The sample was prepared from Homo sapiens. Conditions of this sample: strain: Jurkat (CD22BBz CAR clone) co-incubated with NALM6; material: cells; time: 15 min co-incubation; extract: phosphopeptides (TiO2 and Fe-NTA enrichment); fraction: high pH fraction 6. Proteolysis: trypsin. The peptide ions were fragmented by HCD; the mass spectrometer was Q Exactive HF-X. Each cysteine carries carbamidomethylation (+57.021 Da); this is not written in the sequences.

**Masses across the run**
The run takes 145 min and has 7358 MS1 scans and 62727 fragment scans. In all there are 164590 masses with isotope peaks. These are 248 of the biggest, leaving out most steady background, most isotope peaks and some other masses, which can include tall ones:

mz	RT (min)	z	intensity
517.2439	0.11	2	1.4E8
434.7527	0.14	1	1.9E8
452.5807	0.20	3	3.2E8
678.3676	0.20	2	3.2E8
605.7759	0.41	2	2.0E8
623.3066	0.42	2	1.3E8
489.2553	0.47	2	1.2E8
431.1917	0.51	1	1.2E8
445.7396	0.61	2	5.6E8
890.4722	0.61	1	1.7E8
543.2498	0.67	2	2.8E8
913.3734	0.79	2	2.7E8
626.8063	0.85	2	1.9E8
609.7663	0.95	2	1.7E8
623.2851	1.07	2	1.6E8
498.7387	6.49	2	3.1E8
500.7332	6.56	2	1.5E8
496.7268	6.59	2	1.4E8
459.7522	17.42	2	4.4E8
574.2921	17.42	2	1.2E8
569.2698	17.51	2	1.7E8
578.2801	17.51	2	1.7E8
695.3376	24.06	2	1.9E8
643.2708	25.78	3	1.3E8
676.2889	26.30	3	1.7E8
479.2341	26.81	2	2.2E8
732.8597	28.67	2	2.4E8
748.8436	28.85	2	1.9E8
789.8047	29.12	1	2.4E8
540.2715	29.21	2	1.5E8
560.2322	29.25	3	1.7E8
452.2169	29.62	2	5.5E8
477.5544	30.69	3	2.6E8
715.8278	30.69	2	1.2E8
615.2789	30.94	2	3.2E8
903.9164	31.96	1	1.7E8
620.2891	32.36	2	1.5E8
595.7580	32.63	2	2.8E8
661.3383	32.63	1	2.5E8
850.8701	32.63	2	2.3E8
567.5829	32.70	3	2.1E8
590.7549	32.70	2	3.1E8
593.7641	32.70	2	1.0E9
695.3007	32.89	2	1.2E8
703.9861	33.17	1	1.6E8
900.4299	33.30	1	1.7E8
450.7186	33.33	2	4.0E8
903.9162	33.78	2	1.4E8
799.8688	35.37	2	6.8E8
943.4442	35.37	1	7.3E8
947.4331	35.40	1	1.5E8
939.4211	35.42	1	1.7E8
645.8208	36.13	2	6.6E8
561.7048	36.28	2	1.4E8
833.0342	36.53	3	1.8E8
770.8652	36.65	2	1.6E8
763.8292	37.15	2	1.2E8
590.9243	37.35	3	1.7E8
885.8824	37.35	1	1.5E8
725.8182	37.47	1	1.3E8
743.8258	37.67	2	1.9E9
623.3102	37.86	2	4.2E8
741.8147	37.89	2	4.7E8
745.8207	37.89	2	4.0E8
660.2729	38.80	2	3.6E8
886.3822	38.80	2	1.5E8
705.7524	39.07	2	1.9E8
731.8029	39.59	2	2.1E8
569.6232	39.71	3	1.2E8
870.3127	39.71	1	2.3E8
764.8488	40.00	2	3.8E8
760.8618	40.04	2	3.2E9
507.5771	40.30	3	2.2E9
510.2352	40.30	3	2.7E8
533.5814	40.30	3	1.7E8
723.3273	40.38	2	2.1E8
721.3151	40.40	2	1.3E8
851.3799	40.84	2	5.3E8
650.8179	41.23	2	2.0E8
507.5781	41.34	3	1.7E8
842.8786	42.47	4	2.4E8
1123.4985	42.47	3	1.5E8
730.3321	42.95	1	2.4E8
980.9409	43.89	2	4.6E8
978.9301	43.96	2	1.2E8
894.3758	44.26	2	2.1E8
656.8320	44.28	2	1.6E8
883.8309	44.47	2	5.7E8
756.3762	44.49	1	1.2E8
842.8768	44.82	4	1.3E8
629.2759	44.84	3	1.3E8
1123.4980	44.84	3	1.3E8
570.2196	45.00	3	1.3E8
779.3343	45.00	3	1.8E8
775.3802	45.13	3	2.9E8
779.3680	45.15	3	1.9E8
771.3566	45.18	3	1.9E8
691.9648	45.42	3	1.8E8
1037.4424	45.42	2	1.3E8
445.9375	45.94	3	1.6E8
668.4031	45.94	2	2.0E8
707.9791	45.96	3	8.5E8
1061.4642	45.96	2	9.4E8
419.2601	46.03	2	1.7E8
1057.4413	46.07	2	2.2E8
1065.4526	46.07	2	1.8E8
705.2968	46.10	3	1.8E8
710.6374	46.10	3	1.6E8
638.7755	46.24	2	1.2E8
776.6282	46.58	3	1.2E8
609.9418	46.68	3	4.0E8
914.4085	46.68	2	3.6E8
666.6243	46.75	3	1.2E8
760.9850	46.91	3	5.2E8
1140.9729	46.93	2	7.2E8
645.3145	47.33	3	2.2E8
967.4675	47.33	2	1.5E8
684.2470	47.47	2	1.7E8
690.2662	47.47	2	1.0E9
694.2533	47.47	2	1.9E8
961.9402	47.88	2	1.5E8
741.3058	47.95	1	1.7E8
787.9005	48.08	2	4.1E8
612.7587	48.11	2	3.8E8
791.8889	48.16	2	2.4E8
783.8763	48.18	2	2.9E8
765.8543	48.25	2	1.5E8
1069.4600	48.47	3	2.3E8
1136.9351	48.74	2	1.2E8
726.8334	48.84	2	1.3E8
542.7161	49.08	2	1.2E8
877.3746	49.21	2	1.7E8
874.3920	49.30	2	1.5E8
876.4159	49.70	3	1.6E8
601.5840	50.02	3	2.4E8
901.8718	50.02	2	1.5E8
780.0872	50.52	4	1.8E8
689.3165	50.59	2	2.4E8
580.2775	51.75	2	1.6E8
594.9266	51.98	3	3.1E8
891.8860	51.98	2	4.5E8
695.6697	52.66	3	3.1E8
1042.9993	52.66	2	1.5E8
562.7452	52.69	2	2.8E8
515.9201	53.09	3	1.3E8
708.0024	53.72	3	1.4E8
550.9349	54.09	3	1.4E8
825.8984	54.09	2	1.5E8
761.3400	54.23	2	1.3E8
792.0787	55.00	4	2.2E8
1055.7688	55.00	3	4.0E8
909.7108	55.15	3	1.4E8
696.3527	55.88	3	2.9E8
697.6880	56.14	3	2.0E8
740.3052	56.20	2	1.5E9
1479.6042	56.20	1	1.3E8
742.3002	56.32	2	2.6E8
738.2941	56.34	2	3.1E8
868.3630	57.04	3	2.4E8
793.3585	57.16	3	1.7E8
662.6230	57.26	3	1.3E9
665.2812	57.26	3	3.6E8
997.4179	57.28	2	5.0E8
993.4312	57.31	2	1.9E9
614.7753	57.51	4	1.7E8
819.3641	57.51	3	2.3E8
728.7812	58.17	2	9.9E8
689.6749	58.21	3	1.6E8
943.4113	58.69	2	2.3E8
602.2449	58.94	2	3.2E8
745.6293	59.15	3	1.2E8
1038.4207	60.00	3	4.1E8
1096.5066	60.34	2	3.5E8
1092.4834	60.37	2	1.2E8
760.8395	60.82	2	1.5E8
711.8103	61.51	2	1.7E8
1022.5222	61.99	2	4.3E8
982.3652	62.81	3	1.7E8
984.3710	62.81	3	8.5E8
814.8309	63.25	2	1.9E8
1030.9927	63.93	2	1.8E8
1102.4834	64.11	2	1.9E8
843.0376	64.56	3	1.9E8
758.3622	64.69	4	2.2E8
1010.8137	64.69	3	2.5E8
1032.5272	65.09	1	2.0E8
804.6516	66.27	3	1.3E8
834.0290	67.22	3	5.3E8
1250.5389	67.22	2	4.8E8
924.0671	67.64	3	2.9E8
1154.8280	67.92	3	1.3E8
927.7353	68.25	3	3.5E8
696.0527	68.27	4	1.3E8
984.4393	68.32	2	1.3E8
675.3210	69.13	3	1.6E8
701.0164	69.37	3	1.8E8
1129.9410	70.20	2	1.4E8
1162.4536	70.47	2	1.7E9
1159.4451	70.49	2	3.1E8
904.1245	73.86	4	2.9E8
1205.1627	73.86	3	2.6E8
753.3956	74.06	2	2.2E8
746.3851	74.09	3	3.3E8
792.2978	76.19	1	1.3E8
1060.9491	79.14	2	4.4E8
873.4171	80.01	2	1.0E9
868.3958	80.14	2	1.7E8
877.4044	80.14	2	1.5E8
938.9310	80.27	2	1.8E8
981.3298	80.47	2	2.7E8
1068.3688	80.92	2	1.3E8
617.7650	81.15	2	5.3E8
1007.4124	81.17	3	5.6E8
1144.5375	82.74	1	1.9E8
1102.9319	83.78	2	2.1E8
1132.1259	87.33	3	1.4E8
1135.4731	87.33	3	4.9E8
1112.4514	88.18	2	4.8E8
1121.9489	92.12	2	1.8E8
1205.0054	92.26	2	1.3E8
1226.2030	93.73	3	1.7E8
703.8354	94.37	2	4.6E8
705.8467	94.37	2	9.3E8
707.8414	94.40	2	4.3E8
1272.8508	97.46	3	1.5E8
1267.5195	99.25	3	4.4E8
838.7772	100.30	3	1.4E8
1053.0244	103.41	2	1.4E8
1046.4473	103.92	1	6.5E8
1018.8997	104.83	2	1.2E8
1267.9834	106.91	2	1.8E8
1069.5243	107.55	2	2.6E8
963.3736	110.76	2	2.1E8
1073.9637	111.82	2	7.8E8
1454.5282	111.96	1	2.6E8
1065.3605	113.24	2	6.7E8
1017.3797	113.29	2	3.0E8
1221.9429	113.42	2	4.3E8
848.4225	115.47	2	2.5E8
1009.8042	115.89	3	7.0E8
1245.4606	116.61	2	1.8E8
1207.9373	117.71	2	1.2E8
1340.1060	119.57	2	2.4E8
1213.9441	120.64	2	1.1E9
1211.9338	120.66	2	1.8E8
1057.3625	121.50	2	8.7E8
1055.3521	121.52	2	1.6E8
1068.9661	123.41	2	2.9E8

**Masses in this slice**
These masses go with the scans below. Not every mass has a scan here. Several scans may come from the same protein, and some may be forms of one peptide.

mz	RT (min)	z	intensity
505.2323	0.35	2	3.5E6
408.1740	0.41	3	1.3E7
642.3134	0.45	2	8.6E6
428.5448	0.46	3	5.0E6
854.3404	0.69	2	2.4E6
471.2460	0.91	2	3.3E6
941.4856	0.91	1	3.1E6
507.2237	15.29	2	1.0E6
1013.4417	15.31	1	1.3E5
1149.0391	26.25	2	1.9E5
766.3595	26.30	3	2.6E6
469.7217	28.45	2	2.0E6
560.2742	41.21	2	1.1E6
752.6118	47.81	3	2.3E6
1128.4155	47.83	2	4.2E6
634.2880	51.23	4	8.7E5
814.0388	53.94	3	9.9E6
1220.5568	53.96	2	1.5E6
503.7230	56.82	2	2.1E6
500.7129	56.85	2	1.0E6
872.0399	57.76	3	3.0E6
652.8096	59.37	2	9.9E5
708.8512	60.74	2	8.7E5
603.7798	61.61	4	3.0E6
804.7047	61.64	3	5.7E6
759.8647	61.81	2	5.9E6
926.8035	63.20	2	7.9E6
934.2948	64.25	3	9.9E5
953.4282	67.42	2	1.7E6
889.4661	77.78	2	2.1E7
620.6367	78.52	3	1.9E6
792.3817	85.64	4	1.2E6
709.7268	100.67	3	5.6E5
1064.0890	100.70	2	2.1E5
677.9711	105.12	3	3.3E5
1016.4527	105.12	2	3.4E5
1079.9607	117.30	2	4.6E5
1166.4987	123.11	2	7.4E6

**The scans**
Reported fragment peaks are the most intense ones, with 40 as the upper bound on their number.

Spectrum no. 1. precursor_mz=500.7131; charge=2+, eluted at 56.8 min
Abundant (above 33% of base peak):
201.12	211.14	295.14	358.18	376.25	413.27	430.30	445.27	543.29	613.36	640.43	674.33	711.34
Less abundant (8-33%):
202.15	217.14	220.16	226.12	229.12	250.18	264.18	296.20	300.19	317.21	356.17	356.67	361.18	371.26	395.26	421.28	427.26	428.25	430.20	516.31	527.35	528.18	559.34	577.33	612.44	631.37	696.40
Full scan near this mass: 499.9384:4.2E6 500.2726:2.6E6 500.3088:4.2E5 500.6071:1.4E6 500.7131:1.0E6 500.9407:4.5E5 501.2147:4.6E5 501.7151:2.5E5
Assignments: 361.18 [y3 +GER], 528.18 [y4 +S[+79.9663]], 229.12 [b2 +DL], 430.20 [y4-H3PO4], 543.29 [y5-H3PO4], 674.33 [y6-H3PO4], 201.12 [a2]
Proposed peptide: DLMLS[+79.9663]GER, 0.85
Source protein: Breast cancer type 1 susceptibility protein (BRCA1, P38398)

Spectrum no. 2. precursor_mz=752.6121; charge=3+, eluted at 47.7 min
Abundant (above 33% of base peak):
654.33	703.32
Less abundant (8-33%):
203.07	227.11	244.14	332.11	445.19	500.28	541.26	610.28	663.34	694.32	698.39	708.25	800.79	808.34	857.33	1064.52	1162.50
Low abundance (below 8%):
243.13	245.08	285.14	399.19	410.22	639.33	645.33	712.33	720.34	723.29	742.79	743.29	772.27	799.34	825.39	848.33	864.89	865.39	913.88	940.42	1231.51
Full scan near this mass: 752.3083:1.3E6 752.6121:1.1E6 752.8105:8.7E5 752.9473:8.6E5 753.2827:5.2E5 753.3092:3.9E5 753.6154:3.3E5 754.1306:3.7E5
Assignments: 639.33 [y6], 825.39 [y8 +GE], 940.42 [y9 +D], 203.07 [b2 +SD], 332.11 [b3 +E], 445.19 [b4 +L], 772.27 [y14-H3PO4++], 800.79 [y15-H3PO4++], 857.33 [y16-H3PO4++], 913.88 [y17-H3PO4++]
Proposed peptide: SDELLGS[+79.9663]DDS[+79.9663]HDGESESNAK[+4.0251], 0.90
Source protein: Breast cancer type 1 susceptibility protein (BRCA1, P38398)

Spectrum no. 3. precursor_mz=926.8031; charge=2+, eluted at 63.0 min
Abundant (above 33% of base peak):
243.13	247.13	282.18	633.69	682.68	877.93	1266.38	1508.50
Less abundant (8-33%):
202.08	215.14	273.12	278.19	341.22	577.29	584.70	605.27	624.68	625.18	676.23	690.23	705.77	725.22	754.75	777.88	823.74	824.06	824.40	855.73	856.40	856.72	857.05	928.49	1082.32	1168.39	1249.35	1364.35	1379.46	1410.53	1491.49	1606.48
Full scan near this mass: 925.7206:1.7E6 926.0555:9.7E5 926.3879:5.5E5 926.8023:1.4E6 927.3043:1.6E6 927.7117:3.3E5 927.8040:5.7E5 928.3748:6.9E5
Assignments: 247.13 [y2 +ID], 202.08 [b2 +NS], 273.12 [b3 +A], 1082.32 [b9], 1364.35 [b11 +S[+79.9663]D], 682.68 [b11++], 1606.48 [b13 +LE], 1266.38 [b11-H3PO4], 633.69 [b11-H3PO4++], 1379.46 [b12-H3PO4], 690.23 [b12-H3PO4++], 1508.50 [b13-H3PO4], 754.75 [b13-H3PO4++], 215.14 [internal LE-CO], 243.13 [internal LE]
Proposed peptide: NSAT[+79.9663]CHSEDS[+79.9663]DLEID, 0.40 / NSATCHS[+79.9663]EDS[+79.9663]DLEID, 0.35 / NSAT[+79.9663]CHS[+79.9663]EDSDLEID, 0.15
The peaks do not settle the modification site.
Source protein: Phosducin-like protein (PDCL, Q13371)

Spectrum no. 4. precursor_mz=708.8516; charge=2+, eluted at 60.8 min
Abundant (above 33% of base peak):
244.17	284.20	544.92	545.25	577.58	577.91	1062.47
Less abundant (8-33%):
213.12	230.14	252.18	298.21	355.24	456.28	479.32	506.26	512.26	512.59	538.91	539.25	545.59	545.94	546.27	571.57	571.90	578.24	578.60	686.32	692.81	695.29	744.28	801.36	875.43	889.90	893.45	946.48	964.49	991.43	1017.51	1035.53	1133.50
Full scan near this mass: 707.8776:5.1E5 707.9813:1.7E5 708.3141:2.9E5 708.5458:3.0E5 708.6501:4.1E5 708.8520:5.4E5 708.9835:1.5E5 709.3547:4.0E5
Assignments: 991.43 [y9], 1062.47 [y10 +A], 1133.50 [y11 +A], 284.20 [b3 +GIL], 355.24 [b4 +A], 893.45 [y9-H3PO4], 964.49 [y10-H3PO4], 1035.53 [y11-H3PO4]
Proposed peptide: GILAADES[+79.9663]TGSIAK[+4.0251], 0.25 / GILAADESTGS[+79.9663]IAK[+4.0251], 0.20 / GILAADEST[+79.9663]GSIAK[+4.0251], 0.15
The peaks do not settle the modification site.
Source protein: Fructose-bisphosphate aldolase A (ALDOA, P04075), if the peptide is right

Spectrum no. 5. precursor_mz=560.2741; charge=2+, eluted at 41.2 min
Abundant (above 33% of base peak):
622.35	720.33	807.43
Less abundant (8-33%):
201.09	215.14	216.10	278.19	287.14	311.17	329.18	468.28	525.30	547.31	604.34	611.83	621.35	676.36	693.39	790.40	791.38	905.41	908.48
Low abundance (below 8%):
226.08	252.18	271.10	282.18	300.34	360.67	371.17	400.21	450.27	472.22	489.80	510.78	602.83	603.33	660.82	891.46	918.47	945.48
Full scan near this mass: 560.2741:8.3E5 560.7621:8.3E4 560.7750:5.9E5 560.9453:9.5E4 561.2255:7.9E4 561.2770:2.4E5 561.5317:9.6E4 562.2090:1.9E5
Assignments: 252.18 [y2 +TK[+4.0251]], 720.33 [y6], 360.67 [y6++], 905.41 [y8 +NA], 215.14 [b2 +LT], 329.18 [b3 +N], 400.21 [b4 +A], 468.28 [y4-H3PO4], 525.30 [y5-H3PO4], 622.35 [y6-H3PO4], 693.39 [y7-H3PO4], 807.43 [y8-H3PO4], 908.48 [y9-H3PO4], 311.17 [b3-H2O], 216.10 [internal TN], 287.14 [internal TNA]
Proposed peptide: LTNAPGS[+79.9663]FTK[+4.0251], 0.90 / LTNAPGSFT[+79.9663]K[+4.0251], 0.10
The peaks do not settle the modification site.
Source protein: Breast cancer type 1 susceptibility protein (BRCA1, P38398)

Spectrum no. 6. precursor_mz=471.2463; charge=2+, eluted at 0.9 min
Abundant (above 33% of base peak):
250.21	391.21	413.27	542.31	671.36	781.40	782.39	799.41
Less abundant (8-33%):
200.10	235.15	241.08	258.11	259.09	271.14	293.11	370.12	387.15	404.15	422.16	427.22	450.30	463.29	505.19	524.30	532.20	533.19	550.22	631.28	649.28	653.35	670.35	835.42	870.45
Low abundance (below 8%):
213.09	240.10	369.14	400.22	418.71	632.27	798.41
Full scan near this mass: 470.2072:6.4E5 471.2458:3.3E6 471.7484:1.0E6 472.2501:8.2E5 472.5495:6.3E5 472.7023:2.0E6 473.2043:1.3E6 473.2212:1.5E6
Assignments: 250.21 [y2 +VK[+4.0251]], 413.27 [y3 +Y], 542.31 [y4 +E], 671.36 [y5 +E], 799.41 [y6 +Q], 870.45 [y7 +A], 271.14 [b3 +AAQ], 524.30 [y4-H2O], 653.35 [y5-H2O], 781.40 [y6-H2O], 782.39 [y6-NH3], 391.21 [y6-H2O++], 427.22 [y7-NH3++], 200.10 [internal AQ], 240.10 [internal QE-H2O], 241.08 [internal EE-H2O], 258.11 [internal QE], 259.09 [internal EE], 293.11 [internal EY], 369.14 [internal QEE-H2O], 387.15 [internal QEE], 404.15 [internal EEY-H2O], 422.16 [internal EEY], 550.22 [internal QEEY]
Proposed peptide: AAQEEYVK[+4.0251], 0.99
Source protein: Fructose-bisphosphate aldolase A (ALDOA, P04075)

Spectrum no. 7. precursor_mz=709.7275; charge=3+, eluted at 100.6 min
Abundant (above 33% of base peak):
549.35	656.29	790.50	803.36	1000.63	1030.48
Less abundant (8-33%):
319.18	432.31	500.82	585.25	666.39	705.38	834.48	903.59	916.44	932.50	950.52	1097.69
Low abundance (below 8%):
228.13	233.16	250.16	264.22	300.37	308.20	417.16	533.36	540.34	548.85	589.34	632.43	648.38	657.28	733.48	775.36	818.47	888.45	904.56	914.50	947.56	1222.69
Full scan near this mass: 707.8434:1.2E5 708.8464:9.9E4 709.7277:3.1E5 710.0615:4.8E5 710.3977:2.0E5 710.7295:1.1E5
Assignments: 264.22 [y2 +LK[+4.0251]], 432.31 [y4 +PA], 533.36 [y5 +T], 632.43 [y6 +V], 733.48 [y7 +T], 790.50 [y8 +G], 903.59 [y9 +I], 1000.63 [y10 +P], 500.82 [y10++], 1097.69 [y11 +P], 549.35 [y11++], 250.16 [b2 +R[+6.0201]S], 417.16 [b3 +S[+79.9663]], 585.25 [b5 +PA], 656.29 [b6 +A], 803.36 [b7 +F], 916.44 [b8 +I], 1030.48 [b9 +N], 540.34 [y11-H2O++], 319.18 [b3-H3PO4], 705.38 [b7-H3PO4], 818.47 [b8-H3PO4], 932.50 [b9-H3PO4], 888.45 [b17-NH3++], 775.36 [a7], 228.13 [internal IN], 308.20 [internal PPI]
Proposed peptide: R[+6.0201]SS[+79.9663]PAAFINPPIGTVTPALK[+4.0251], 0.90 / R[+6.0201]S[+79.9663]SPAAFINPPIGTVTPALK[+4.0251], 0.05
The peaks do not settle the modification site.
Source protein: Polymerase delta-interacting protein 3 (POLDIP3, Q9BY77)

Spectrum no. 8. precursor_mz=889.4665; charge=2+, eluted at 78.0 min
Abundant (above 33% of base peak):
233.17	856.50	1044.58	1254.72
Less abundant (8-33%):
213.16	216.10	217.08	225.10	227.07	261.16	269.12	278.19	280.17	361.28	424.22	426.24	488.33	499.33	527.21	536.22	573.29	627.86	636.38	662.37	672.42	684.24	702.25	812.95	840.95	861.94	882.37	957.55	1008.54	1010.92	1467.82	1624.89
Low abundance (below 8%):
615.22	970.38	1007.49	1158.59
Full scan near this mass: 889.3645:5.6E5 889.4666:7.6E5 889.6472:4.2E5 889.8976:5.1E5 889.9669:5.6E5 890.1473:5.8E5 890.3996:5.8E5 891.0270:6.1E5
Assignments: 278.19 [y2 +PR[+6.0201]], 488.33 [y4 +PL], 672.42 [y6 +PS], 856.50 [y8 +PS], 957.55 [y9 +T], 1044.58 [y10 +S], 1254.72 [y12 +PI], 627.86 [y12++], 213.16 [b2 +IV], 662.37 [y13-H3PO4++], 426.24 [b5-H3PO4], 636.38 [b7-H3PO4], 1008.54 [b11-H3PO4]
Proposed peptide: IVSGS[+79.9663]PISTPSPSPLPR[+6.0201], 0.95
Source protein: YEATS domain-containing protein 2 (YEATS2, Q9ULM3)

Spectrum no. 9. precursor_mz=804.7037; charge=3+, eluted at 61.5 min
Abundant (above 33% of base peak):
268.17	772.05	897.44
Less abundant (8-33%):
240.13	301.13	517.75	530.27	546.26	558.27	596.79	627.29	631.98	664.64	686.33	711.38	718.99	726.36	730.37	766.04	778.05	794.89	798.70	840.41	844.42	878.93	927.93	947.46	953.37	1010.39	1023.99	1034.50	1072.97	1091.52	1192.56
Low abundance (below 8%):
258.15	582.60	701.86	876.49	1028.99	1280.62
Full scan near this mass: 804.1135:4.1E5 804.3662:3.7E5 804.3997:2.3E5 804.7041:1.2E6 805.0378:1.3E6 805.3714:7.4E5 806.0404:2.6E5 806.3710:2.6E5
Assignments: 268.17 [y2 +SR[+6.0201]], 711.38 [y6], 840.41 [y7 +E], 897.44 [y8 +G], 1034.50 [y9 +H], 517.75 [y9++], 1091.52 [y10 +G], 546.26 [y10++], 1192.56 [y11 +T], 596.79 [y11++], 701.86 [y13++ +PL], 730.37 [y14++ +G], 794.89 [y15++ +E], 844.42 [y16++ +V], 927.93 [y17++ +S[+79.9663]], 718.99 [y19+++ +YH], 258.15 [b3 +GSI], 558.27 [b5 +YH], 953.37 [b8 +S[+79.9663]VE], 1010.39 [b9 +G], 1072.97 [b20++], 878.93 [y17-H3PO4++], 947.46 [y18-H3PO4++], 1028.99 [y19-H3PO4++], 240.13 [b3-H2O], 627.29 [b6-H3PO4], 726.36 [b7-H3PO4], 1280.62 [b13-H3PO4], 1023.99 [b20-H3PO4++], 530.27 [a5], 772.05 [precursor-H3PO4+++], 798.70 [precursor-H2O+++], 301.13 [internal YH]
Proposed peptide: GSIYHS[+79.9663]VEGPLTGHGESIQDSR[+6.0201], 0.99
Source protein: Bridge-like lipid transfer protein family member 1 (BLTP1, Q2LD37)

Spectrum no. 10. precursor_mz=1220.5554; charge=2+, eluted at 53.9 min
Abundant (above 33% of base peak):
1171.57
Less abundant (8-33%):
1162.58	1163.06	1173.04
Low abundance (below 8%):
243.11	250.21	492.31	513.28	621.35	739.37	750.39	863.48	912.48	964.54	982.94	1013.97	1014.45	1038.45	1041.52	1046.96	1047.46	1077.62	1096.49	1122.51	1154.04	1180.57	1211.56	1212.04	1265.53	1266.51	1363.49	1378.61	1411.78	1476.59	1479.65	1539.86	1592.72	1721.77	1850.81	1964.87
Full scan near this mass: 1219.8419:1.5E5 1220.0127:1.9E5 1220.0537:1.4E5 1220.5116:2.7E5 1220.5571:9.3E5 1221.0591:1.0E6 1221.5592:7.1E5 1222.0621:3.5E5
Assignments: 250.21 [y2 +VK[+4.0251]], 492.31 [y4 +NQ], 621.35 [y5 +E], 750.39 [y6 +E], 863.48 [y7 +L], 964.54 [y8 +T], 1077.62 [y9 +L], 1411.78 [y12 +GR[+6.0201]D], 1539.86 [y13 +Q], 1363.49 [b11], 1476.59 [b12 +L], 912.48 [y16-H3PO4++], 1041.52 [y18-H3PO4++], 1265.53 [b11-H3PO4], 1378.61 [b12-H3PO4], 1479.65 [b13-H3PO4], 1592.72 [b14-H3PO4], 1721.77 [b15-H3PO4], 1850.81 [b16-H3PO4], 1964.87 [b17-H3PO4], 982.94 [b17-H3PO4++], 1046.96 [b18-H3PO4++], 1096.49 [b19-H3PO4++], 1171.57 [precursor-H3PO4++], 1211.56 [precursor-H2O++], 1212.04 [precursor-NH3++], 243.11 [internal NQ], 1047.46 [b18-H3PO4++ M+1]
Proposed peptide: MEEES[+79.9663]QSQGR[+6.0201]DLTLEENQVK[+4.0251], 0.55 / MEEESQS[+79.9663]QGR[+6.0201]DLTLEENQVK[+4.0251], 0.45
The peaks do not settle the modification site.
Source protein: Structural maintenance of chromosomes protein 1A (SMC1A, Q14683)

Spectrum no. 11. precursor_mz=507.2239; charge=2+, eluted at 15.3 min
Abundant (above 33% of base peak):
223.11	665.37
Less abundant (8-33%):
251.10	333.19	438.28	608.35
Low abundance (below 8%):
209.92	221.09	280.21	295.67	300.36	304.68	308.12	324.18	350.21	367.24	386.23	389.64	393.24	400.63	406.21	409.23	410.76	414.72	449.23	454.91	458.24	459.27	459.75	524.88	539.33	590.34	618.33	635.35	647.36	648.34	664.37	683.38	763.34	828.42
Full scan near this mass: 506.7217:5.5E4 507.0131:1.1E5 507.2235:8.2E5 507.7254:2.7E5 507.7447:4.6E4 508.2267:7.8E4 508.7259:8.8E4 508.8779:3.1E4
Assignments: 280.21 [y2 +VR[+6.0201]], 367.24 [y3 +S], 438.28 [y4 +A], 539.33 [y5 +T], 763.34 [y7 +GS[+79.9663]], 251.10 [b2 +SY], 308.12 [b3 +G], 350.21 [y3-NH3], 608.35 [y6-H3PO4], 304.68 [y6-H3PO4++], 665.37 [y7-H3PO4], 333.19 [y7-H3PO4++], 828.42 [y8-H3PO4], 414.72 [y8-H3PO4++], 223.11 [a2], 458.24 [precursor-H3PO4++], 221.09 [internal YG]
Proposed peptide: SYGS[+79.9663]TASVR[+6.0201], 0.99
Source protein: LysM and putative peptidoglycan-binding domain-containing protein 2 (LYSMD2, Q8IV50)

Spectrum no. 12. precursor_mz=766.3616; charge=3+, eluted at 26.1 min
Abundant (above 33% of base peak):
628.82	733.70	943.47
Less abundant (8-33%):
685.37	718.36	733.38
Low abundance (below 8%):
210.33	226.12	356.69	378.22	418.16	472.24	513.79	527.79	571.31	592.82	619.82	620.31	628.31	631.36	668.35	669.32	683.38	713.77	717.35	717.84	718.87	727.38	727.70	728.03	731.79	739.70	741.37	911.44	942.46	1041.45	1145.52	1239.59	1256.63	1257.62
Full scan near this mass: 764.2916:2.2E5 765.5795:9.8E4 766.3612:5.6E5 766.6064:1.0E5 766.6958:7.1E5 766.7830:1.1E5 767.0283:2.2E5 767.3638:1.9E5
Assignments: 1041.45 [y9], 356.69 [b5++], 527.79 [b9++], 571.31 [b10++ +S], 1256.63 [b11 +D], 628.82 [b11++], 741.37 [b13++ +PQ], 911.44 [b16++ +PQD], 378.22 [y4-H3PO4], 718.36 [y7-H3PO4], 943.47 [y9-H3PO4], 472.24 [y9-H3PO4++], 1145.52 [y11-H3PO4], 1239.59 [b11-NH3], 619.82 [b11-H2O++], 620.31 [b11-NH3++], 668.35 [b12-H2O++], 733.70 [precursor-H3PO4+++], 226.12 [internal PQ]
Proposed peptide: R[+6.0201]R[+6.0201]EEEVSGVSDPQPQDAGS[+79.9663]R[+6.0201], 0.90
Source protein: E3 SUMO-protein ligase CBX4 (CBX4, O00257)

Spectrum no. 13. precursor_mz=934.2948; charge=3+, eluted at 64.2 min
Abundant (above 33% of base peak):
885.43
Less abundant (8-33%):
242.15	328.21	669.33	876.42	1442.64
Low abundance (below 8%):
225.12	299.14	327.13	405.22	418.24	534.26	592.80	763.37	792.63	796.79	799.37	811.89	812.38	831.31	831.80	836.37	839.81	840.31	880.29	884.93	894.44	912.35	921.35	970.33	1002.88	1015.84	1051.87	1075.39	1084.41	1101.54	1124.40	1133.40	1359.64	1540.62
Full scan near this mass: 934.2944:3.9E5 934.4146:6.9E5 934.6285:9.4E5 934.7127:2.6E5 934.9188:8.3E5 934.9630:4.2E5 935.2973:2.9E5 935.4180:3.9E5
Assignments: 418.24 [y3 +KDR], 799.37 [y6 +HED], 242.15 [b2 +LQ], 405.22 [b3 +Y], 225.12 [b2-NH3]
Proposed peptide: LQYYYS[+79.9663]S[+79.9663]S[+79.9663]EDEDS[+79.9663]DHEDKDR, 0.15 / LQYYY[+79.9663]S[+79.9663]S[+79.9663]SEDEDS[+79.9663]DHEDKDR, 0.10 / LQYYY[+79.9663]S[+79.9663]SS[+79.9663]EDEDS[+79.9663]DHEDKDR, 0.05 / LQYYY[+79.9663]SS[+79.9663]S[+79.9663]EDEDS[+79.9663]DHEDKDR, 0.05
The peaks do not settle the modification site.
Source protein: Phosducin-like protein (PDCL, Q13371), if the peptide is right

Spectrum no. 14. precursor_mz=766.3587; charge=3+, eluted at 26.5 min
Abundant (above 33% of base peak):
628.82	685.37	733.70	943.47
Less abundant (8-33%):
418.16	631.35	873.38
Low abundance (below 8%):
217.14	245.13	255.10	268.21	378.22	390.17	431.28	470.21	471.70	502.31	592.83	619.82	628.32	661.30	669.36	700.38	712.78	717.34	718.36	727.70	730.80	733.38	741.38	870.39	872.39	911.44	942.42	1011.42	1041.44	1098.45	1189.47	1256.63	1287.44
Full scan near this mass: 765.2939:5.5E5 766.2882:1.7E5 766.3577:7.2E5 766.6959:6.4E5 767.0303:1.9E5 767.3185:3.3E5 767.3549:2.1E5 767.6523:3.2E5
Same precursor as scan 12 and at about the same time. Shared peaks include scan 12's b11, b11++, b13++, b16++ and y9.
Assignments: 1041.44 [y9], 1256.63 [b11], 628.82 [b11++], 741.38 [b13++ +PQ], 911.44 [b16++ +PQD], 378.22 [y4-H3PO4], 718.36 [y7-H3PO4], 943.47 [y9-H3PO4], 619.82 [b11-H2O++], 733.70 [precursor-H3PO4+++]
Proposed peptide: R[+6.0201]R[+6.0201]EEEVSGVSDPQPQDAGS[+79.9663]R[+6.0201], 0.60
Source protein: E3 SUMO-protein ligase CBX4 (CBX4, O00257), if the peptide is right

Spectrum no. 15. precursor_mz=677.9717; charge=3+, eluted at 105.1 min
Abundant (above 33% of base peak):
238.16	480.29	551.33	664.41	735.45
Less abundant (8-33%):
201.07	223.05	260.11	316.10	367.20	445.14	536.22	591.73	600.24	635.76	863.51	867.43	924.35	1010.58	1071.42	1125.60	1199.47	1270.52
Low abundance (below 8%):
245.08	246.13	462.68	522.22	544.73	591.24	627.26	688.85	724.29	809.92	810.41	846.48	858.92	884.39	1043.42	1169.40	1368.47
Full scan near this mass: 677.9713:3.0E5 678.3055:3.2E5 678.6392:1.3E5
Assignments: 238.16 [y2 +GR[+6.0201]], 367.20 [y3 +E], 480.29 [y4 +L], 551.33 [y5 +A], 664.41 [y6 +L], 735.45 [y7 +A], 863.51 [y8 +Q], 1010.58 [y9 +F], 1125.60 [y10 +D], 688.85 [y12++ +NH], 809.92 [y14++ +EL], 867.43 [y15++ +D], 1169.40 [b9], 846.48 [y8-NH3], 858.92 [y15-NH3++], 201.07 [b2-H3PO4], 316.10 [b3-H3PO4], 445.14 [b4-H3PO4], 924.35 [b8-H3PO4], 462.68 [b8-H3PO4++], 1071.42 [b9-H3PO4], 536.22 [b9-H3PO4++], 1199.47 [b10-H3PO4], 600.24 [b10-H3PO4++], 1270.52 [b11-H3PO4], 635.76 [b11-H3PO4++], 245.08 [internal DE]
Proposed peptide: S[+79.9663]MDELNHDFQALALEGR[+6.0201], 0.99
Source protein: Pumilio homolog 1 (PUM1, Q14671)

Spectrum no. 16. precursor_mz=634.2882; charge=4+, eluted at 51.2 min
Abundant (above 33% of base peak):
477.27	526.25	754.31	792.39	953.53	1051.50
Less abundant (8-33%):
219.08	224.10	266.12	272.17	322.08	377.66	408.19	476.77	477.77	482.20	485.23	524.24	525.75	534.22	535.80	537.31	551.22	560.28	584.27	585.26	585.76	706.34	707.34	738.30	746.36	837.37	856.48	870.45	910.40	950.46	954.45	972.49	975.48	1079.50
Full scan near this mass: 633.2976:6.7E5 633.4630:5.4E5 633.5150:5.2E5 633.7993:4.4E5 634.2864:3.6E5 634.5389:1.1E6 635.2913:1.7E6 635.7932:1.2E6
Assignments: 266.12 [b2 +HQ], 482.20 [b4 +SE], 754.31 [b7 +SQG], 377.66 [b7++], 910.40 [b9 +VG], 738.30 [y6-H3PO4], 837.37 [y7-H3PO4], 950.46 [y8-H3PO4], 1079.50 [y9-H3PO4], 707.34 [y12-H3PO4++], 792.39 [y14-H3PO4++], 870.45 [y16-H3PO4++], 551.22 [b5-H2O]
Proposed peptide: HQSESQGVGLSDK[+4.0251]ELVS[+79.9663]DDEER[+6.0201], 0.90
Source protein: Breast cancer type 1 susceptibility protein (BRCA1, P38398)

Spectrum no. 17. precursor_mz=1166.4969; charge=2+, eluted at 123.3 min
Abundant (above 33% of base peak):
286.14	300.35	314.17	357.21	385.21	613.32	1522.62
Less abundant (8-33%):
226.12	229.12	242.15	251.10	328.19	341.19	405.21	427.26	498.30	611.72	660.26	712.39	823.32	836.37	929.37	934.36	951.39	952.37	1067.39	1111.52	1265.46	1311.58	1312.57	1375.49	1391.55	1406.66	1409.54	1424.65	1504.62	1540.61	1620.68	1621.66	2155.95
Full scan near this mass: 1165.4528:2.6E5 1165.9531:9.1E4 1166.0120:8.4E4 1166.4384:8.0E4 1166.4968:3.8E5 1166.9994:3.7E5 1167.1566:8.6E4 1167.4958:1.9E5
Assignments: 286.14 [b3 +VAD], 385.21 [b4 +V], 498.30 [b5 +L], 613.32 [b6 +D], 712.39 [b7 +V], 660.26 [y6-H3PO4], 823.32 [y7-H3PO4], 952.37 [y8-H3PO4], 1067.39 [y9-H3PO4], 1375.49 [y11-H2O], 1409.54 [y12-H3PO4], 1522.62 [y13-H3PO4], 1621.66 [y14-H3PO4], 357.21 [a4], 427.26 [internal VLDV]
Proposed peptide: VADVLDVLNEVDEYS[+79.9663]GSS[+79.9663]EK[+4.0251], 0.40 / VADVLDVLNEVDEYSGS[+79.9663]S[+79.9663]EK[+4.0251], 0.30 / VADVLDVLNEVDEYS[+79.9663]GS[+79.9663]SEK[+4.0251], 0.25
The peaks do not settle the modification site.
Source protein: Breast cancer type 1 susceptibility protein (BRCA1, P38398)

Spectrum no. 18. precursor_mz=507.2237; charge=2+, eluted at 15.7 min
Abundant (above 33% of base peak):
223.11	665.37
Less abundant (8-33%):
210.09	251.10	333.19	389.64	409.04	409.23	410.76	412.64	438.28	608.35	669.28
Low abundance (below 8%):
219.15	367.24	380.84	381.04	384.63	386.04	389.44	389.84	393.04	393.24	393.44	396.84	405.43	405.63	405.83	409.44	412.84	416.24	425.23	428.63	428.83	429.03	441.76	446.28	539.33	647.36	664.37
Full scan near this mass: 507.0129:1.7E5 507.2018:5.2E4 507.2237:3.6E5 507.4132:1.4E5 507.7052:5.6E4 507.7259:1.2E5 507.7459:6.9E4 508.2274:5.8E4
The same precursor as scan 11 and at about the same time. Recurring here: scan 11's b2, y3, y4 and y5.
Assignments: 367.24 [y3 +SVR[+6.0201]], 438.28 [y4 +A], 539.33 [y5 +T], 251.10 [b2 +SY], 608.35 [y6-H3PO4], 665.37 [y7-H3PO4], 333.19 [y7-H3PO4++], 223.11 [a2]
Proposed peptide: SYGS[+79.9663]TASVR[+6.0201], 0.95
Source protein: LysM and putative peptidoglycan-binding domain-containing protein 2 (LYSMD2, Q8IV50)

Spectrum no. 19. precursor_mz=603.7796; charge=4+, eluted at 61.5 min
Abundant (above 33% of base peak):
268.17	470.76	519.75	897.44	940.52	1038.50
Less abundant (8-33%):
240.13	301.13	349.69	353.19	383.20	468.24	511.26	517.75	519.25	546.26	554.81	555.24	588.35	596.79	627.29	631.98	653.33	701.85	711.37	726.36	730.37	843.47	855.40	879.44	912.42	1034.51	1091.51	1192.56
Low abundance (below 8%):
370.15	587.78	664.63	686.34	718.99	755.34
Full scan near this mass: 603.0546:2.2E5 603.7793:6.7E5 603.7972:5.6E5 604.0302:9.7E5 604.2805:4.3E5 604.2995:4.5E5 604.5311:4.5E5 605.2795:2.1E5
Same neutral mass as scan 9, at another charge and at about the same time. The peaks in common include that scan's y9++, y10, y10++, y11, y11++, y13++, y14++ and y19+++.
Assignments: 268.17 [y2 +SR[+6.0201]], 383.20 [y3 +D], 511.26 [y4 +Q], 711.37 [y6 +SI], 897.44 [y8 +GE], 1034.51 [y9 +H], 517.75 [y9++], 1091.51 [y10 +G], 546.26 [y10++], 1192.56 [y11 +T], 596.79 [y11++], 653.33 [y12++ +L], 701.85 [y13++ +P], 468.24 [y13+++], 730.37 [y14++ +G], 664.63 [y18+++], 718.99 [y19+++ +Y], 587.78 [y11-H2O++], 240.13 [b3-H2O], 627.29 [b6-H3PO4], 726.36 [b7-H3PO4], 855.40 [b8-H3PO4], 912.42 [b9-H3PO4], 301.13 [internal YH]
Proposed peptide: GSIYHS[+79.9663]VEGPLTGHGESIQDSR[+6.0201], 0.55 / GS[+79.9663]IYHSVEGPLTGHGESIQDSR[+6.0201], 0.45
The peaks do not settle the modification site.
Source protein: Bridge-like lipid transfer protein family member 1 (BLTP1, Q2LD37)

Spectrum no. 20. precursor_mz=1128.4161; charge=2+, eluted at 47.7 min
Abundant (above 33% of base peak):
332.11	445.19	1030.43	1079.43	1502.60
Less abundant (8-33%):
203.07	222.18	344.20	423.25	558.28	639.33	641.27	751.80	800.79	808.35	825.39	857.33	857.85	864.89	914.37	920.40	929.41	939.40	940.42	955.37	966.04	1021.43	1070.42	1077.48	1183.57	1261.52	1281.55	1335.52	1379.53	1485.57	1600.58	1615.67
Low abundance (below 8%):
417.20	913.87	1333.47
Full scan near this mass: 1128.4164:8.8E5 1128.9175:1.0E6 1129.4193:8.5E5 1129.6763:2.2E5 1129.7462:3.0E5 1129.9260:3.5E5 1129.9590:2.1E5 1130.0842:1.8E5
Same neutral mass as scan 2, in a different charge state and at about the same time. Recurring here: that scan's b2, b3, b4, y6, y8 and y9.
Assignments: 222.18 [y2 +AK[+4.0251]], 423.25 [y4 +SN], 639.33 [y6 +SE], 825.39 [y8 +GE], 940.42 [y9 +D], 1077.48 [y10 +H], 203.07 [b2 +SD], 332.11 [b3 +E], 445.19 [b4 +L], 558.28 [b5 +L], 1261.52 [y12-H3PO4], 1600.58 [y15-H3PO4], 800.79 [y15-H3PO4++], 857.33 [y16-H3PO4++], 913.87 [y17-H3PO4++], 914.37 [b9-H3PO4], 1333.47 [b12-H3PO4], 417.20 [a4], 1079.43 [precursor-H3PO4++]
Proposed peptide: SDELLGS[+79.9663]DDS[+79.9663]HDGESESNAK[+4.0251], 0.99
Source protein: Breast cancer type 1 susceptibility protein (BRCA1, P38398)

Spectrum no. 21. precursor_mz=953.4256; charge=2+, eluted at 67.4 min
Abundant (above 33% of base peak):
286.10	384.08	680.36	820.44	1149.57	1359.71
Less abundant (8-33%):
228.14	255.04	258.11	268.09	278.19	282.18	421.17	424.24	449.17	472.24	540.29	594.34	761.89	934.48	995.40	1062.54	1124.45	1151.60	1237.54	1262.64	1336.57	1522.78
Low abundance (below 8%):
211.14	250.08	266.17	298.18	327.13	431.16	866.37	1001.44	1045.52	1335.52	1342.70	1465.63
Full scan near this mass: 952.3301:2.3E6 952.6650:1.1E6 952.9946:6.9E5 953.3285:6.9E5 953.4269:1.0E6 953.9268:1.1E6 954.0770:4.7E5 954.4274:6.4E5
Assignments: 266.17 [y2 +DK[+4.0251]], 424.24 [y4 +SA], 594.34 [y6 +GL], 820.44 [y8 +PE], 934.48 [y9 +N], 1062.54 [y10 +Q], 1149.57 [y11 +S], 1359.71 [y13 +PI], 680.36 [y13++], 1522.78 [y14 +Y], 761.89 [y14++], 255.04 [b2 +SS[+79.9663]], 384.08 [b3 +E], 1045.52 [y10-NH3], 286.10 [b3-H3PO4], 449.17 [b4-H3PO4], 211.14 [internal PI], 298.18 [internal PIS]
Proposed peptide: SS[+79.9663]EYPISQNPEGLSADK[+4.0251], 0.65 / S[+79.9663]SEYPISQNPEGLSADK[+4.0251], 0.30
The peaks do not settle the modification site.
Source protein: Breast cancer type 1 susceptibility protein (BRCA1, P38398)

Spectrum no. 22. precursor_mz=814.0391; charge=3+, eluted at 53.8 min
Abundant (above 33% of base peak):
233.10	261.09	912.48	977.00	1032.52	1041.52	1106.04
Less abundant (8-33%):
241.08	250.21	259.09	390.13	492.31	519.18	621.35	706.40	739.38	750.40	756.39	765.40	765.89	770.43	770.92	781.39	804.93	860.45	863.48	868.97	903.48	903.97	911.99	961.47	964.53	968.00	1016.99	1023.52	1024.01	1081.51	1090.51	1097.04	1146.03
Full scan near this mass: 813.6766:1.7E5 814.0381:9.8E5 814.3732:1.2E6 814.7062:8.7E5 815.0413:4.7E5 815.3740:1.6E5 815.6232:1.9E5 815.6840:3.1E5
Assignments: 250.21 [y2 +VK[+4.0251]], 492.31 [y4 +NQ], 621.35 [y5 +E], 750.40 [y6 +E], 863.48 [y7 +L], 964.53 [y8 +T], 706.40 [y12++], 770.43 [y13++ +Q], 961.47 [y16++ +SQS[+79.9663]], 1090.51 [y18++ +EE], 261.09 [b2 +ME], 390.13 [b3 +E], 519.18 [b4 +E], 804.93 [y14-H3PO4++], 868.97 [y15-H3PO4++], 912.48 [y16-H3PO4++], 977.00 [y17-H3PO4++], 1016.99 [y17-H2O++], 1041.52 [y18-H3PO4++], 1081.51 [y18-H2O++], 1106.04 [y19-H3PO4++], 1146.03 [y19-H2O++], 233.10 [a2], 241.08 [internal EE-H2O], 259.09 [internal EE]
Proposed peptide: MEEESQS[+79.9663]QGR[+6.0201]DLTLEENQVK[+4.0251], 0.98
Source protein: Structural maintenance of chromosomes protein 1A (SMC1A, Q14683)

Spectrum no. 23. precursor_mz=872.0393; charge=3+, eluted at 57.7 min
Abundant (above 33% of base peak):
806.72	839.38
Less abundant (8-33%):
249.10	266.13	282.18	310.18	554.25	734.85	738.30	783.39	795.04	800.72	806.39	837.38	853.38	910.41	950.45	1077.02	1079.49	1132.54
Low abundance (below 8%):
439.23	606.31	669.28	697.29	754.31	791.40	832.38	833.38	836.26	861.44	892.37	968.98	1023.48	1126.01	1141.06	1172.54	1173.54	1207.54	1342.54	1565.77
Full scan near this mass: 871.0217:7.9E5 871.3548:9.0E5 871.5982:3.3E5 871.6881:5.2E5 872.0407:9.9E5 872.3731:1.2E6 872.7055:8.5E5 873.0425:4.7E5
Compared with scan 16, the neutral mass is about 79.97 Da heavier. Recurring here: scan 16's b2, b7 and b9.
Assignments: 310.18 [y2 +ER[+6.0201]], 439.23 [y3 +E], 554.25 [y4 +D], 669.28 [y5 +D], 266.13 [b2 +HQ], 697.29 [b6], 754.31 [b7 +G], 853.38 [b8 +V], 910.41 [b9 +G], 1023.48 [b10 +L], 738.30 [y6-H3PO4], 837.38 [y7-H3PO4], 950.45 [y8-H3PO4], 1079.49 [y9-H3PO4], 606.31 [y10-H3PO4++], 832.38 [y14-H3PO4++], 1126.01 [y20-H3PO4++], 249.10 [b2-NH3], 1207.54 [b12-H3PO4], 734.85 [b14-H3PO4++], 791.40 [b15-H3PO4++], 839.38 [precursor-H3PO4+++]
Proposed peptide: HQSESQGVGLS[+79.9663]DK[+4.0251]ELVS[+79.9663]DDEER[+6.0201], 0.99
Source protein: Breast cancer type 1 susceptibility protein (BRCA1, P38398)

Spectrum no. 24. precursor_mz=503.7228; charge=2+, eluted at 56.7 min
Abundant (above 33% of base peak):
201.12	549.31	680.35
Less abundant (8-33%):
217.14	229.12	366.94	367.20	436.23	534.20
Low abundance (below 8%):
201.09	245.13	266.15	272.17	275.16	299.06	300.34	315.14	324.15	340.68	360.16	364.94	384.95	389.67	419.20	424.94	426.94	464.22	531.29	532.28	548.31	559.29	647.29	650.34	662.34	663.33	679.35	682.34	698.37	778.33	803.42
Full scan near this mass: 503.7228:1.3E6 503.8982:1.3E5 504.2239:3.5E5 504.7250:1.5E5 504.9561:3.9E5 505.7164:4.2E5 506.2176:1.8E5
Against scan 1, this peptide measures about 6.02 Da heavier. The peaks in common include that scan's b2. Shifted by that mass: scan 1's y3 to 367.20, y4 to 534.20.
Assignments: 367.20 [y3 +GER[+6.0201]], 534.20 [y4 +S[+79.9663]], 647.29 [y5 +L], 324.15 [y5++], 778.33 [y6 +M], 389.67 [y6++], 229.12 [b2 +DL], 360.16 [b3 +M], 436.23 [y4-H3PO4], 549.31 [y5-H3PO4], 275.16 [y5-H3PO4++], 680.35 [y6-H3PO4], 340.68 [y6-H3PO4++], 201.12 [a2], 217.14 [internal LM-CO], 245.13 [internal LM]
Proposed peptide: DLMLS[+79.9663]GER[+6.0201], 0.99
Source protein: Breast cancer type 1 susceptibility protein (BRCA1, P38398)

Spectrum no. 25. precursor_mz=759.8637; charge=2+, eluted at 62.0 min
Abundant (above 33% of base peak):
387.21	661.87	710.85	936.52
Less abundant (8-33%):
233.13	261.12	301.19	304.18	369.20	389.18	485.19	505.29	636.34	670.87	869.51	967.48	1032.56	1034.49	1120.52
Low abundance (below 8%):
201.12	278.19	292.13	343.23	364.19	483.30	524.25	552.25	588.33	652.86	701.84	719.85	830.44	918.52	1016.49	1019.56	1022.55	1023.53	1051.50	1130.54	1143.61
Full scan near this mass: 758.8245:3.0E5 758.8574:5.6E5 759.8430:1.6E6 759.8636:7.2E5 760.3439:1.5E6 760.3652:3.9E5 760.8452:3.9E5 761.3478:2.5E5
Assignments: 505.29 [y4], 967.48 [y8], 1130.54 [y9 +Y], 261.12 [b2 +PY], 389.18 [b3 +Q], 552.25 [b4 +Y], 588.33 [y5-H3PO4], 869.51 [y8-H3PO4], 1032.56 [y9-H3PO4], 233.13 [a2], 524.25 [a4]
Proposed peptide: PYQYPALT[+79.9663]PEQK[+4.0251], 0.85
Source protein: Fructose-bisphosphate aldolase A (ALDOA, P04075)

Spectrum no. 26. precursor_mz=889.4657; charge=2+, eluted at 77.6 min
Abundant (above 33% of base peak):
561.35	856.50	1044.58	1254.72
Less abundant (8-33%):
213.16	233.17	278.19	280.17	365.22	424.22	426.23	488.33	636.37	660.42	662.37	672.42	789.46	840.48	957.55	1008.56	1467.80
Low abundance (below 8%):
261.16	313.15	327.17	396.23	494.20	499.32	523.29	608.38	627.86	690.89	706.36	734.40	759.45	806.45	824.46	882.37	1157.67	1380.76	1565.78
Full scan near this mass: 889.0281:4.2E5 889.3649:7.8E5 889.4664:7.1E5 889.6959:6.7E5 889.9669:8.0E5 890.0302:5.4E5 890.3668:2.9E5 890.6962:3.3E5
Same precursor as scan 8 and at about the same time. Shared peaks include scan 8's y2, y4, y6, y8, y9, y10, y12 and y12++.
Assignments: 278.19 [y2 +PR[+6.0201]], 488.33 [y4 +PL], 672.42 [y6 +PS], 759.45 [y7 +S], 856.50 [y8 +P], 957.55 [y9 +T], 1044.58 [y10 +S], 1157.67 [y11 +I], 1254.72 [y12 +P], 627.86 [y12++], 1565.78 [y15 +SGS[+79.9663]], 213.16 [b2 +IV], 662.37 [y13-H3PO4++], 1380.76 [y14-H3PO4], 690.89 [y14-H3PO4++], 1467.80 [y15-H3PO4], 734.40 [y15-H3PO4++], 426.23 [b5-H3PO4], 523.29 [b6-H3PO4], 636.37 [b7-H3PO4], 840.48 [precursor-H3PO4++]
Proposed peptide: IVSGS[+79.9663]PISTPSPSPLPR[+6.0201], 0.99
Source protein: YEATS domain-containing protein 2 (YEATS2, Q9ULM3)

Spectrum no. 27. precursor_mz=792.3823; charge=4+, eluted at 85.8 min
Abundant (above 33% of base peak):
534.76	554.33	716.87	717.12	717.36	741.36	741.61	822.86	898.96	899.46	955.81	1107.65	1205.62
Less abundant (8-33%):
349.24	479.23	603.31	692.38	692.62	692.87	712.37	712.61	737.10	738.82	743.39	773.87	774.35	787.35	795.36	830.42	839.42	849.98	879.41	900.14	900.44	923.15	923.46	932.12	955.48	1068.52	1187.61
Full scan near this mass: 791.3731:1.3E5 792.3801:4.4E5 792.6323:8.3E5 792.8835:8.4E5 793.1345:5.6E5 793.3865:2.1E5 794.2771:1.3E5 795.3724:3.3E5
Assignments: 349.24 [y3 +PTK[+4.0251]], 692.38 [y5 +R[+6.0201]T[+79.9663]], 1205.62 [y10], 603.31 [y10++], 898.96 [y15++], 932.12 [y23+++], 741.36 [y25++++ +PA], 1107.65 [y10-H3PO4], 1187.61 [y10-H2O], 554.33 [y10-H3PO4++], 849.98 [y15-H3PO4++], 479.23 [internal PFYA], 741.61 [y25++++ M+1], 899.46 [y15++ M+1]
Proposed peptide: GFPASTEAER[+6.0201]HT[+79.9663]PFYALPSSLER[+6.0201]T[+79.9663]PTK[+4.0251], 0.20 / GFPAS[+79.9663]TEAER[+6.0201]HTPFYALPSSLER[+6.0201]T[+79.9663]PTK[+4.0251], 0.20 / GFPAST[+79.9663]EAER[+6.0201]HTPFYALPSSLER[+6.0201]T[+79.9663]PTK[+4.0251], 0.10
The peaks do not settle the modification site.
Source protein: YEATS domain-containing protein 2 (YEATS2, Q9ULM3), if the peptide is right

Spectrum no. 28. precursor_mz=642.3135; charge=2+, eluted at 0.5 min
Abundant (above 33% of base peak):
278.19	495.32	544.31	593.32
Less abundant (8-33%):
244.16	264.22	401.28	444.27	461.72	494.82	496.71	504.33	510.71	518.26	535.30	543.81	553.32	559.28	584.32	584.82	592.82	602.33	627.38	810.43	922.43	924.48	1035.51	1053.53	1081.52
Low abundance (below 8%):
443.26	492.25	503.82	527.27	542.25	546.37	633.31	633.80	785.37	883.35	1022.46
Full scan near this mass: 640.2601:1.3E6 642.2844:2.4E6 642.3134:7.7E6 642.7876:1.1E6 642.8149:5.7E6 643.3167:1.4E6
Assignments: 264.22 [y2 +LK[+4.0251]], 401.28 [y3 +H], 627.38 [y5 +PE], 1022.46 [y8 +NNS[+79.9663]], 883.35 [b7], 510.71 [b8++ +H], 924.48 [y8-H3PO4], 1053.53 [y9-H3PO4], 527.27 [y9-H3PO4++], 244.16 [b2-H2O], 559.28 [b5-H3PO4], 785.37 [b7-H3PO4], 922.43 [b8-H3PO4], 461.72 [b8-H3PO4++], 1035.51 [b9-H3PO4], 518.26 [b9-H3PO4++], 593.32 [precursor-H3PO4++], 633.31 [precursor-H2O++], 633.80 [precursor-NH3++]
Proposed peptide: K[+4.0251]ENNS[+79.9663]PEHLK[+4.0251], 0.99
Source protein: Breast cancer type 1 susceptibility protein (BRCA1, P38398)

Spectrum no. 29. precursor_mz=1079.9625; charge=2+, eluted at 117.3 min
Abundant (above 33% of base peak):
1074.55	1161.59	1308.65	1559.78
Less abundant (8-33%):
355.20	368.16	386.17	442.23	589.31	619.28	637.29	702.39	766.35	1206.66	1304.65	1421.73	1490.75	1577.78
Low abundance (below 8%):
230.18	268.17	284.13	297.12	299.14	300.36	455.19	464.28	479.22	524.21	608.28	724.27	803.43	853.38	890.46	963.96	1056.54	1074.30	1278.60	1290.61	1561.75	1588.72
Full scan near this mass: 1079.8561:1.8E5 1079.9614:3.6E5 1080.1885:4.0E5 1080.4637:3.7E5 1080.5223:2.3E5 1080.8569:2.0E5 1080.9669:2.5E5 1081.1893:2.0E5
Assignments: 268.17 [y2 +SR[+6.0201]], 355.20 [y3 +S], 442.23 [y4 +S], 589.31 [y5 +F], 702.39 [y6 +L], 803.43 [y7 +T], 890.46 [y8 +S], 1074.55 [y10 +PS], 1161.59 [y11 +S], 1308.65 [y12 +F], 1421.73 [y13 +L], 1588.72 [y14 +S[+79.9663]], 1056.54 [y10-H2O], 1490.75 [y14-H3PO4], 1577.78 [y15-H3PO4], 386.17 [b5-H3PO4]
Proposed peptide: SASS[+79.9663]ASS[+79.9663]LFSPSSTLFSSSR[+6.0201], 0.30 / SAS[+79.9663]SASS[+79.9663]LFSPSSTLFSSSR[+6.0201], 0.25 / S[+79.9663]ASSASS[+79.9663]LFSPSSTLFSSSR[+6.0201], 0.25 / SASS[+79.9663]AS[+79.9663]SLFSPSSTLFSSSR[+6.0201], 0.05
The peaks do not settle the modification site.
Source protein: Pumilio homolog 1 (PUM1, Q14671)

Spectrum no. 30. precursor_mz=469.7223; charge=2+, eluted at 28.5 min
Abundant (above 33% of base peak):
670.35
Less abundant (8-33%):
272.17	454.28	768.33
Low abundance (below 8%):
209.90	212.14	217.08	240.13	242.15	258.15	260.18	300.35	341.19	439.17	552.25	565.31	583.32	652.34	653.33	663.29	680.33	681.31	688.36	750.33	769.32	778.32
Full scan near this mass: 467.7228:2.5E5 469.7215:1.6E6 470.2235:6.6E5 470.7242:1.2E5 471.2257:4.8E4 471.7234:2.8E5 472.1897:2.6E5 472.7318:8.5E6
Assignments: no ion series assigned
Proposed peptide: unidentified

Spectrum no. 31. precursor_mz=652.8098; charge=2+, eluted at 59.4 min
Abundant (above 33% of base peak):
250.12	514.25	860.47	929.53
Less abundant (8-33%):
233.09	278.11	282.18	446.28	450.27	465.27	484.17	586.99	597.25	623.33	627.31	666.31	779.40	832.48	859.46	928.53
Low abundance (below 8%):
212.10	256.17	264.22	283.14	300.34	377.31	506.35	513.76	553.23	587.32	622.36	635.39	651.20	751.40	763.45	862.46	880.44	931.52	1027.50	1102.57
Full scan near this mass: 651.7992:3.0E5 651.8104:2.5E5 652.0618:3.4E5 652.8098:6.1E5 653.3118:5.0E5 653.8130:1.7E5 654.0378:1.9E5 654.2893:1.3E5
Assignments: 264.22 [y2 +IK[+4.0251]], 377.31 [y3 +L], 506.35 [y4 +E], 635.39 [y5 +E], 763.45 [y6 +Q], 1027.50 [y8 +PS[+79.9663]], 514.25 [y8++], 278.11 [b2 +NY], 832.48 [y7-H3PO4], 929.53 [y8-H3PO4], 465.27 [y8-H3PO4++], 250.12 [a2], 651.20 [internal PS[+79.9663]QEE]
Proposed peptide: NYPS[+79.9663]QEELIK[+4.0251], 0.99
Source protein: Breast cancer type 1 susceptibility protein (BRCA1, P38398)

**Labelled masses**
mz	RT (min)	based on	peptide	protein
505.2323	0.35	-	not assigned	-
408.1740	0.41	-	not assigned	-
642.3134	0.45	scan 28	K[+4.0251]ENNS[+79.9663]PEHLK[+4.0251]	BRCA1
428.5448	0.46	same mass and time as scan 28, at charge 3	K[+4.0251]ENNS[+79.9663]PEHLK[+4.0251]	BRCA1
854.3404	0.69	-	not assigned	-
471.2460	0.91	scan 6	AAQEEYVK[+4.0251]	ALDOA
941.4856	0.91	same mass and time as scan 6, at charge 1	AAQEEYVK[+4.0251]	ALDOA
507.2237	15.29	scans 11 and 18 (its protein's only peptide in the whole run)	SYGS[+79.9663]TASVR[+6.0201]	LYSMD2 (rests on one peptide)
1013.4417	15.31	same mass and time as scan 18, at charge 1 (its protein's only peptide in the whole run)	SYGS[+79.9663]TASVR[+6.0201]	LYSMD2 (rests on one peptide)
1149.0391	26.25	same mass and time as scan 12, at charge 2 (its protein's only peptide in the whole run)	R[+6.0201]R[+6.0201]EEEVSGVSDPQPQDAGS[+79.9663]R[+6.0201]	CBX4 (rests on one peptide)
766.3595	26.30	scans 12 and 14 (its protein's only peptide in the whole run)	R[+6.0201]R[+6.0201]EEEVSGVSDPQPQDAGS[+79.9663]R[+6.0201]	CBX4 (rests on one peptide)
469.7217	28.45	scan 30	not assigned	-
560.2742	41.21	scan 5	LTNAPGS[+79.9663]FTK[+4.0251] (site uncertain)	BRCA1
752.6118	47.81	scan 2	SDELLGS[+79.9663]DDS[+79.9663]HDGESESNAK[+4.0251]	BRCA1
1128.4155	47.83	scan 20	SDELLGS[+79.9663]DDS[+79.9663]HDGESESNAK[+4.0251]	BRCA1
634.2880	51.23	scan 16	HQSESQGVGLSDK[+4.0251]ELVS[+79.9663]DDEER[+6.0201]	BRCA1
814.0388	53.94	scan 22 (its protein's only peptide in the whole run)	MEEESQS[+79.9663]QGR[+6.0201]DLTLEENQVK[+4.0251]	SMC1A (rests on one peptide)
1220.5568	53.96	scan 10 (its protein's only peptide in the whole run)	MEEES[+79.9663]QSQGR[+6.0201]DLTLEENQVK[+4.0251] (site uncertain)	SMC1A (rests on one peptide)
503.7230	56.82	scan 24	DLMLS[+79.9663]GER[+6.0201]	BRCA1
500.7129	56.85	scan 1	DLMLS[+79.9663]GER	BRCA1
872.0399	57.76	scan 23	HQSESQGVGLS[+79.9663]DK[+4.0251]ELVS[+79.9663]DDEER[+6.0201]	BRCA1
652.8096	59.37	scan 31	NYPS[+79.9663]QEELIK[+4.0251]	BRCA1
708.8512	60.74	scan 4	GILAADES[+79.9663]TGSIAK[+4.0251] (only a guess)	ALDOA, if the peptide is right
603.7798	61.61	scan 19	GSIYHS[+79.9663]VEGPLTGHGESIQDSR[+6.0201] (site uncertain)	BLTP1
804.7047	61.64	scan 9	GSIYHS[+79.9663]VEGPLTGHGESIQDSR[+6.0201]	BLTP1
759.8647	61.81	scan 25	PYQYPALT[+79.9663]PEQK[+4.0251]	ALDOA
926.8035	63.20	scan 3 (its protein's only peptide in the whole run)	NSAT[+79.9663]CHSEDS[+79.9663]DLEID (site uncertain)	PDCL (rests on one peptide)
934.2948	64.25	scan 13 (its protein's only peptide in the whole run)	LQYYYS[+79.9663]S[+79.9663]S[+79.9663]EDEDS[+79.9663]DHEDKDR (only a guess)	PDCL, if the peptide is right (rests on one peptide)
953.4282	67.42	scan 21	SS[+79.9663]EYPISQNPEGLSADK[+4.0251] (site uncertain)	BRCA1
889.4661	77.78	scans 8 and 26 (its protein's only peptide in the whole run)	IVSGS[+79.9663]PISTPSPSPLPR[+6.0201]	YEATS2 (rests on one peptide)
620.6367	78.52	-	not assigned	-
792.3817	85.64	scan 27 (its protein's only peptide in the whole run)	GFPASTEAER[+6.0201]HT[+79.9663]PFYALPSSLER[+6.0201]T[+79.9663]PTK[+4.0251] (only a guess)	YEATS2, if the peptide is right (rests on one peptide)
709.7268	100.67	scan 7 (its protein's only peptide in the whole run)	R[+6.0201]SS[+79.9663]PAAFINPPIGTVTPALK[+4.0251] (site uncertain)	POLDIP3 (rests on one peptide)
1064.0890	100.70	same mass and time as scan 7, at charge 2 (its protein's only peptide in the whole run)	R[+6.0201]SS[+79.9663]PAAFINPPIGTVTPALK[+4.0251] (site uncertain)	POLDIP3 (rests on one peptide)
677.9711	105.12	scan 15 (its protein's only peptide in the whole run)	S[+79.9663]MDELNHDFQALALEGR[+6.0201]	PUM1 (rests on one peptide)
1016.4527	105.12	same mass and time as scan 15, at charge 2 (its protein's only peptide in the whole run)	S[+79.9663]MDELNHDFQALALEGR[+6.0201]	PUM1 (rests on one peptide)
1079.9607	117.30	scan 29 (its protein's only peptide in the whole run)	SASS[+79.9663]ASS[+79.9663]LFSPSSTLFSSSR[+6.0201] (site uncertain)	PUM1 (rests on one peptide)
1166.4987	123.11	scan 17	VADVLDVLNEVDEYS[+79.9663]GSS[+79.9663]EK[+4.0251] (site uncertain)	BRCA1

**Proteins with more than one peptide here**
- Scans 1, 2, 5, 16, 17, 20, 21, 23, 24, 28 and 31: 8 peptides of Breast cancer type 1 susceptibility protein (BRCA1, P38398). These scans cover residues 110-119, 389-428, 702-711, 749-756, 1326-1347, 1460-1476 and 1521-1530 of its 1863 residues.
- Scans 6 and 25: 2 peptides of Fructose-bisphosphate aldolase A (ALDOA, P04075). These scans cover residues 2-13 and 323-330 of its 364 residues. Scan 4 may belong here too.
- Scans 15 and 29: 2 peptides of Pumilio homolog 1 (PUM1, Q14671). These scans cover residues 124-140 and 797-816 of its 1186 residues.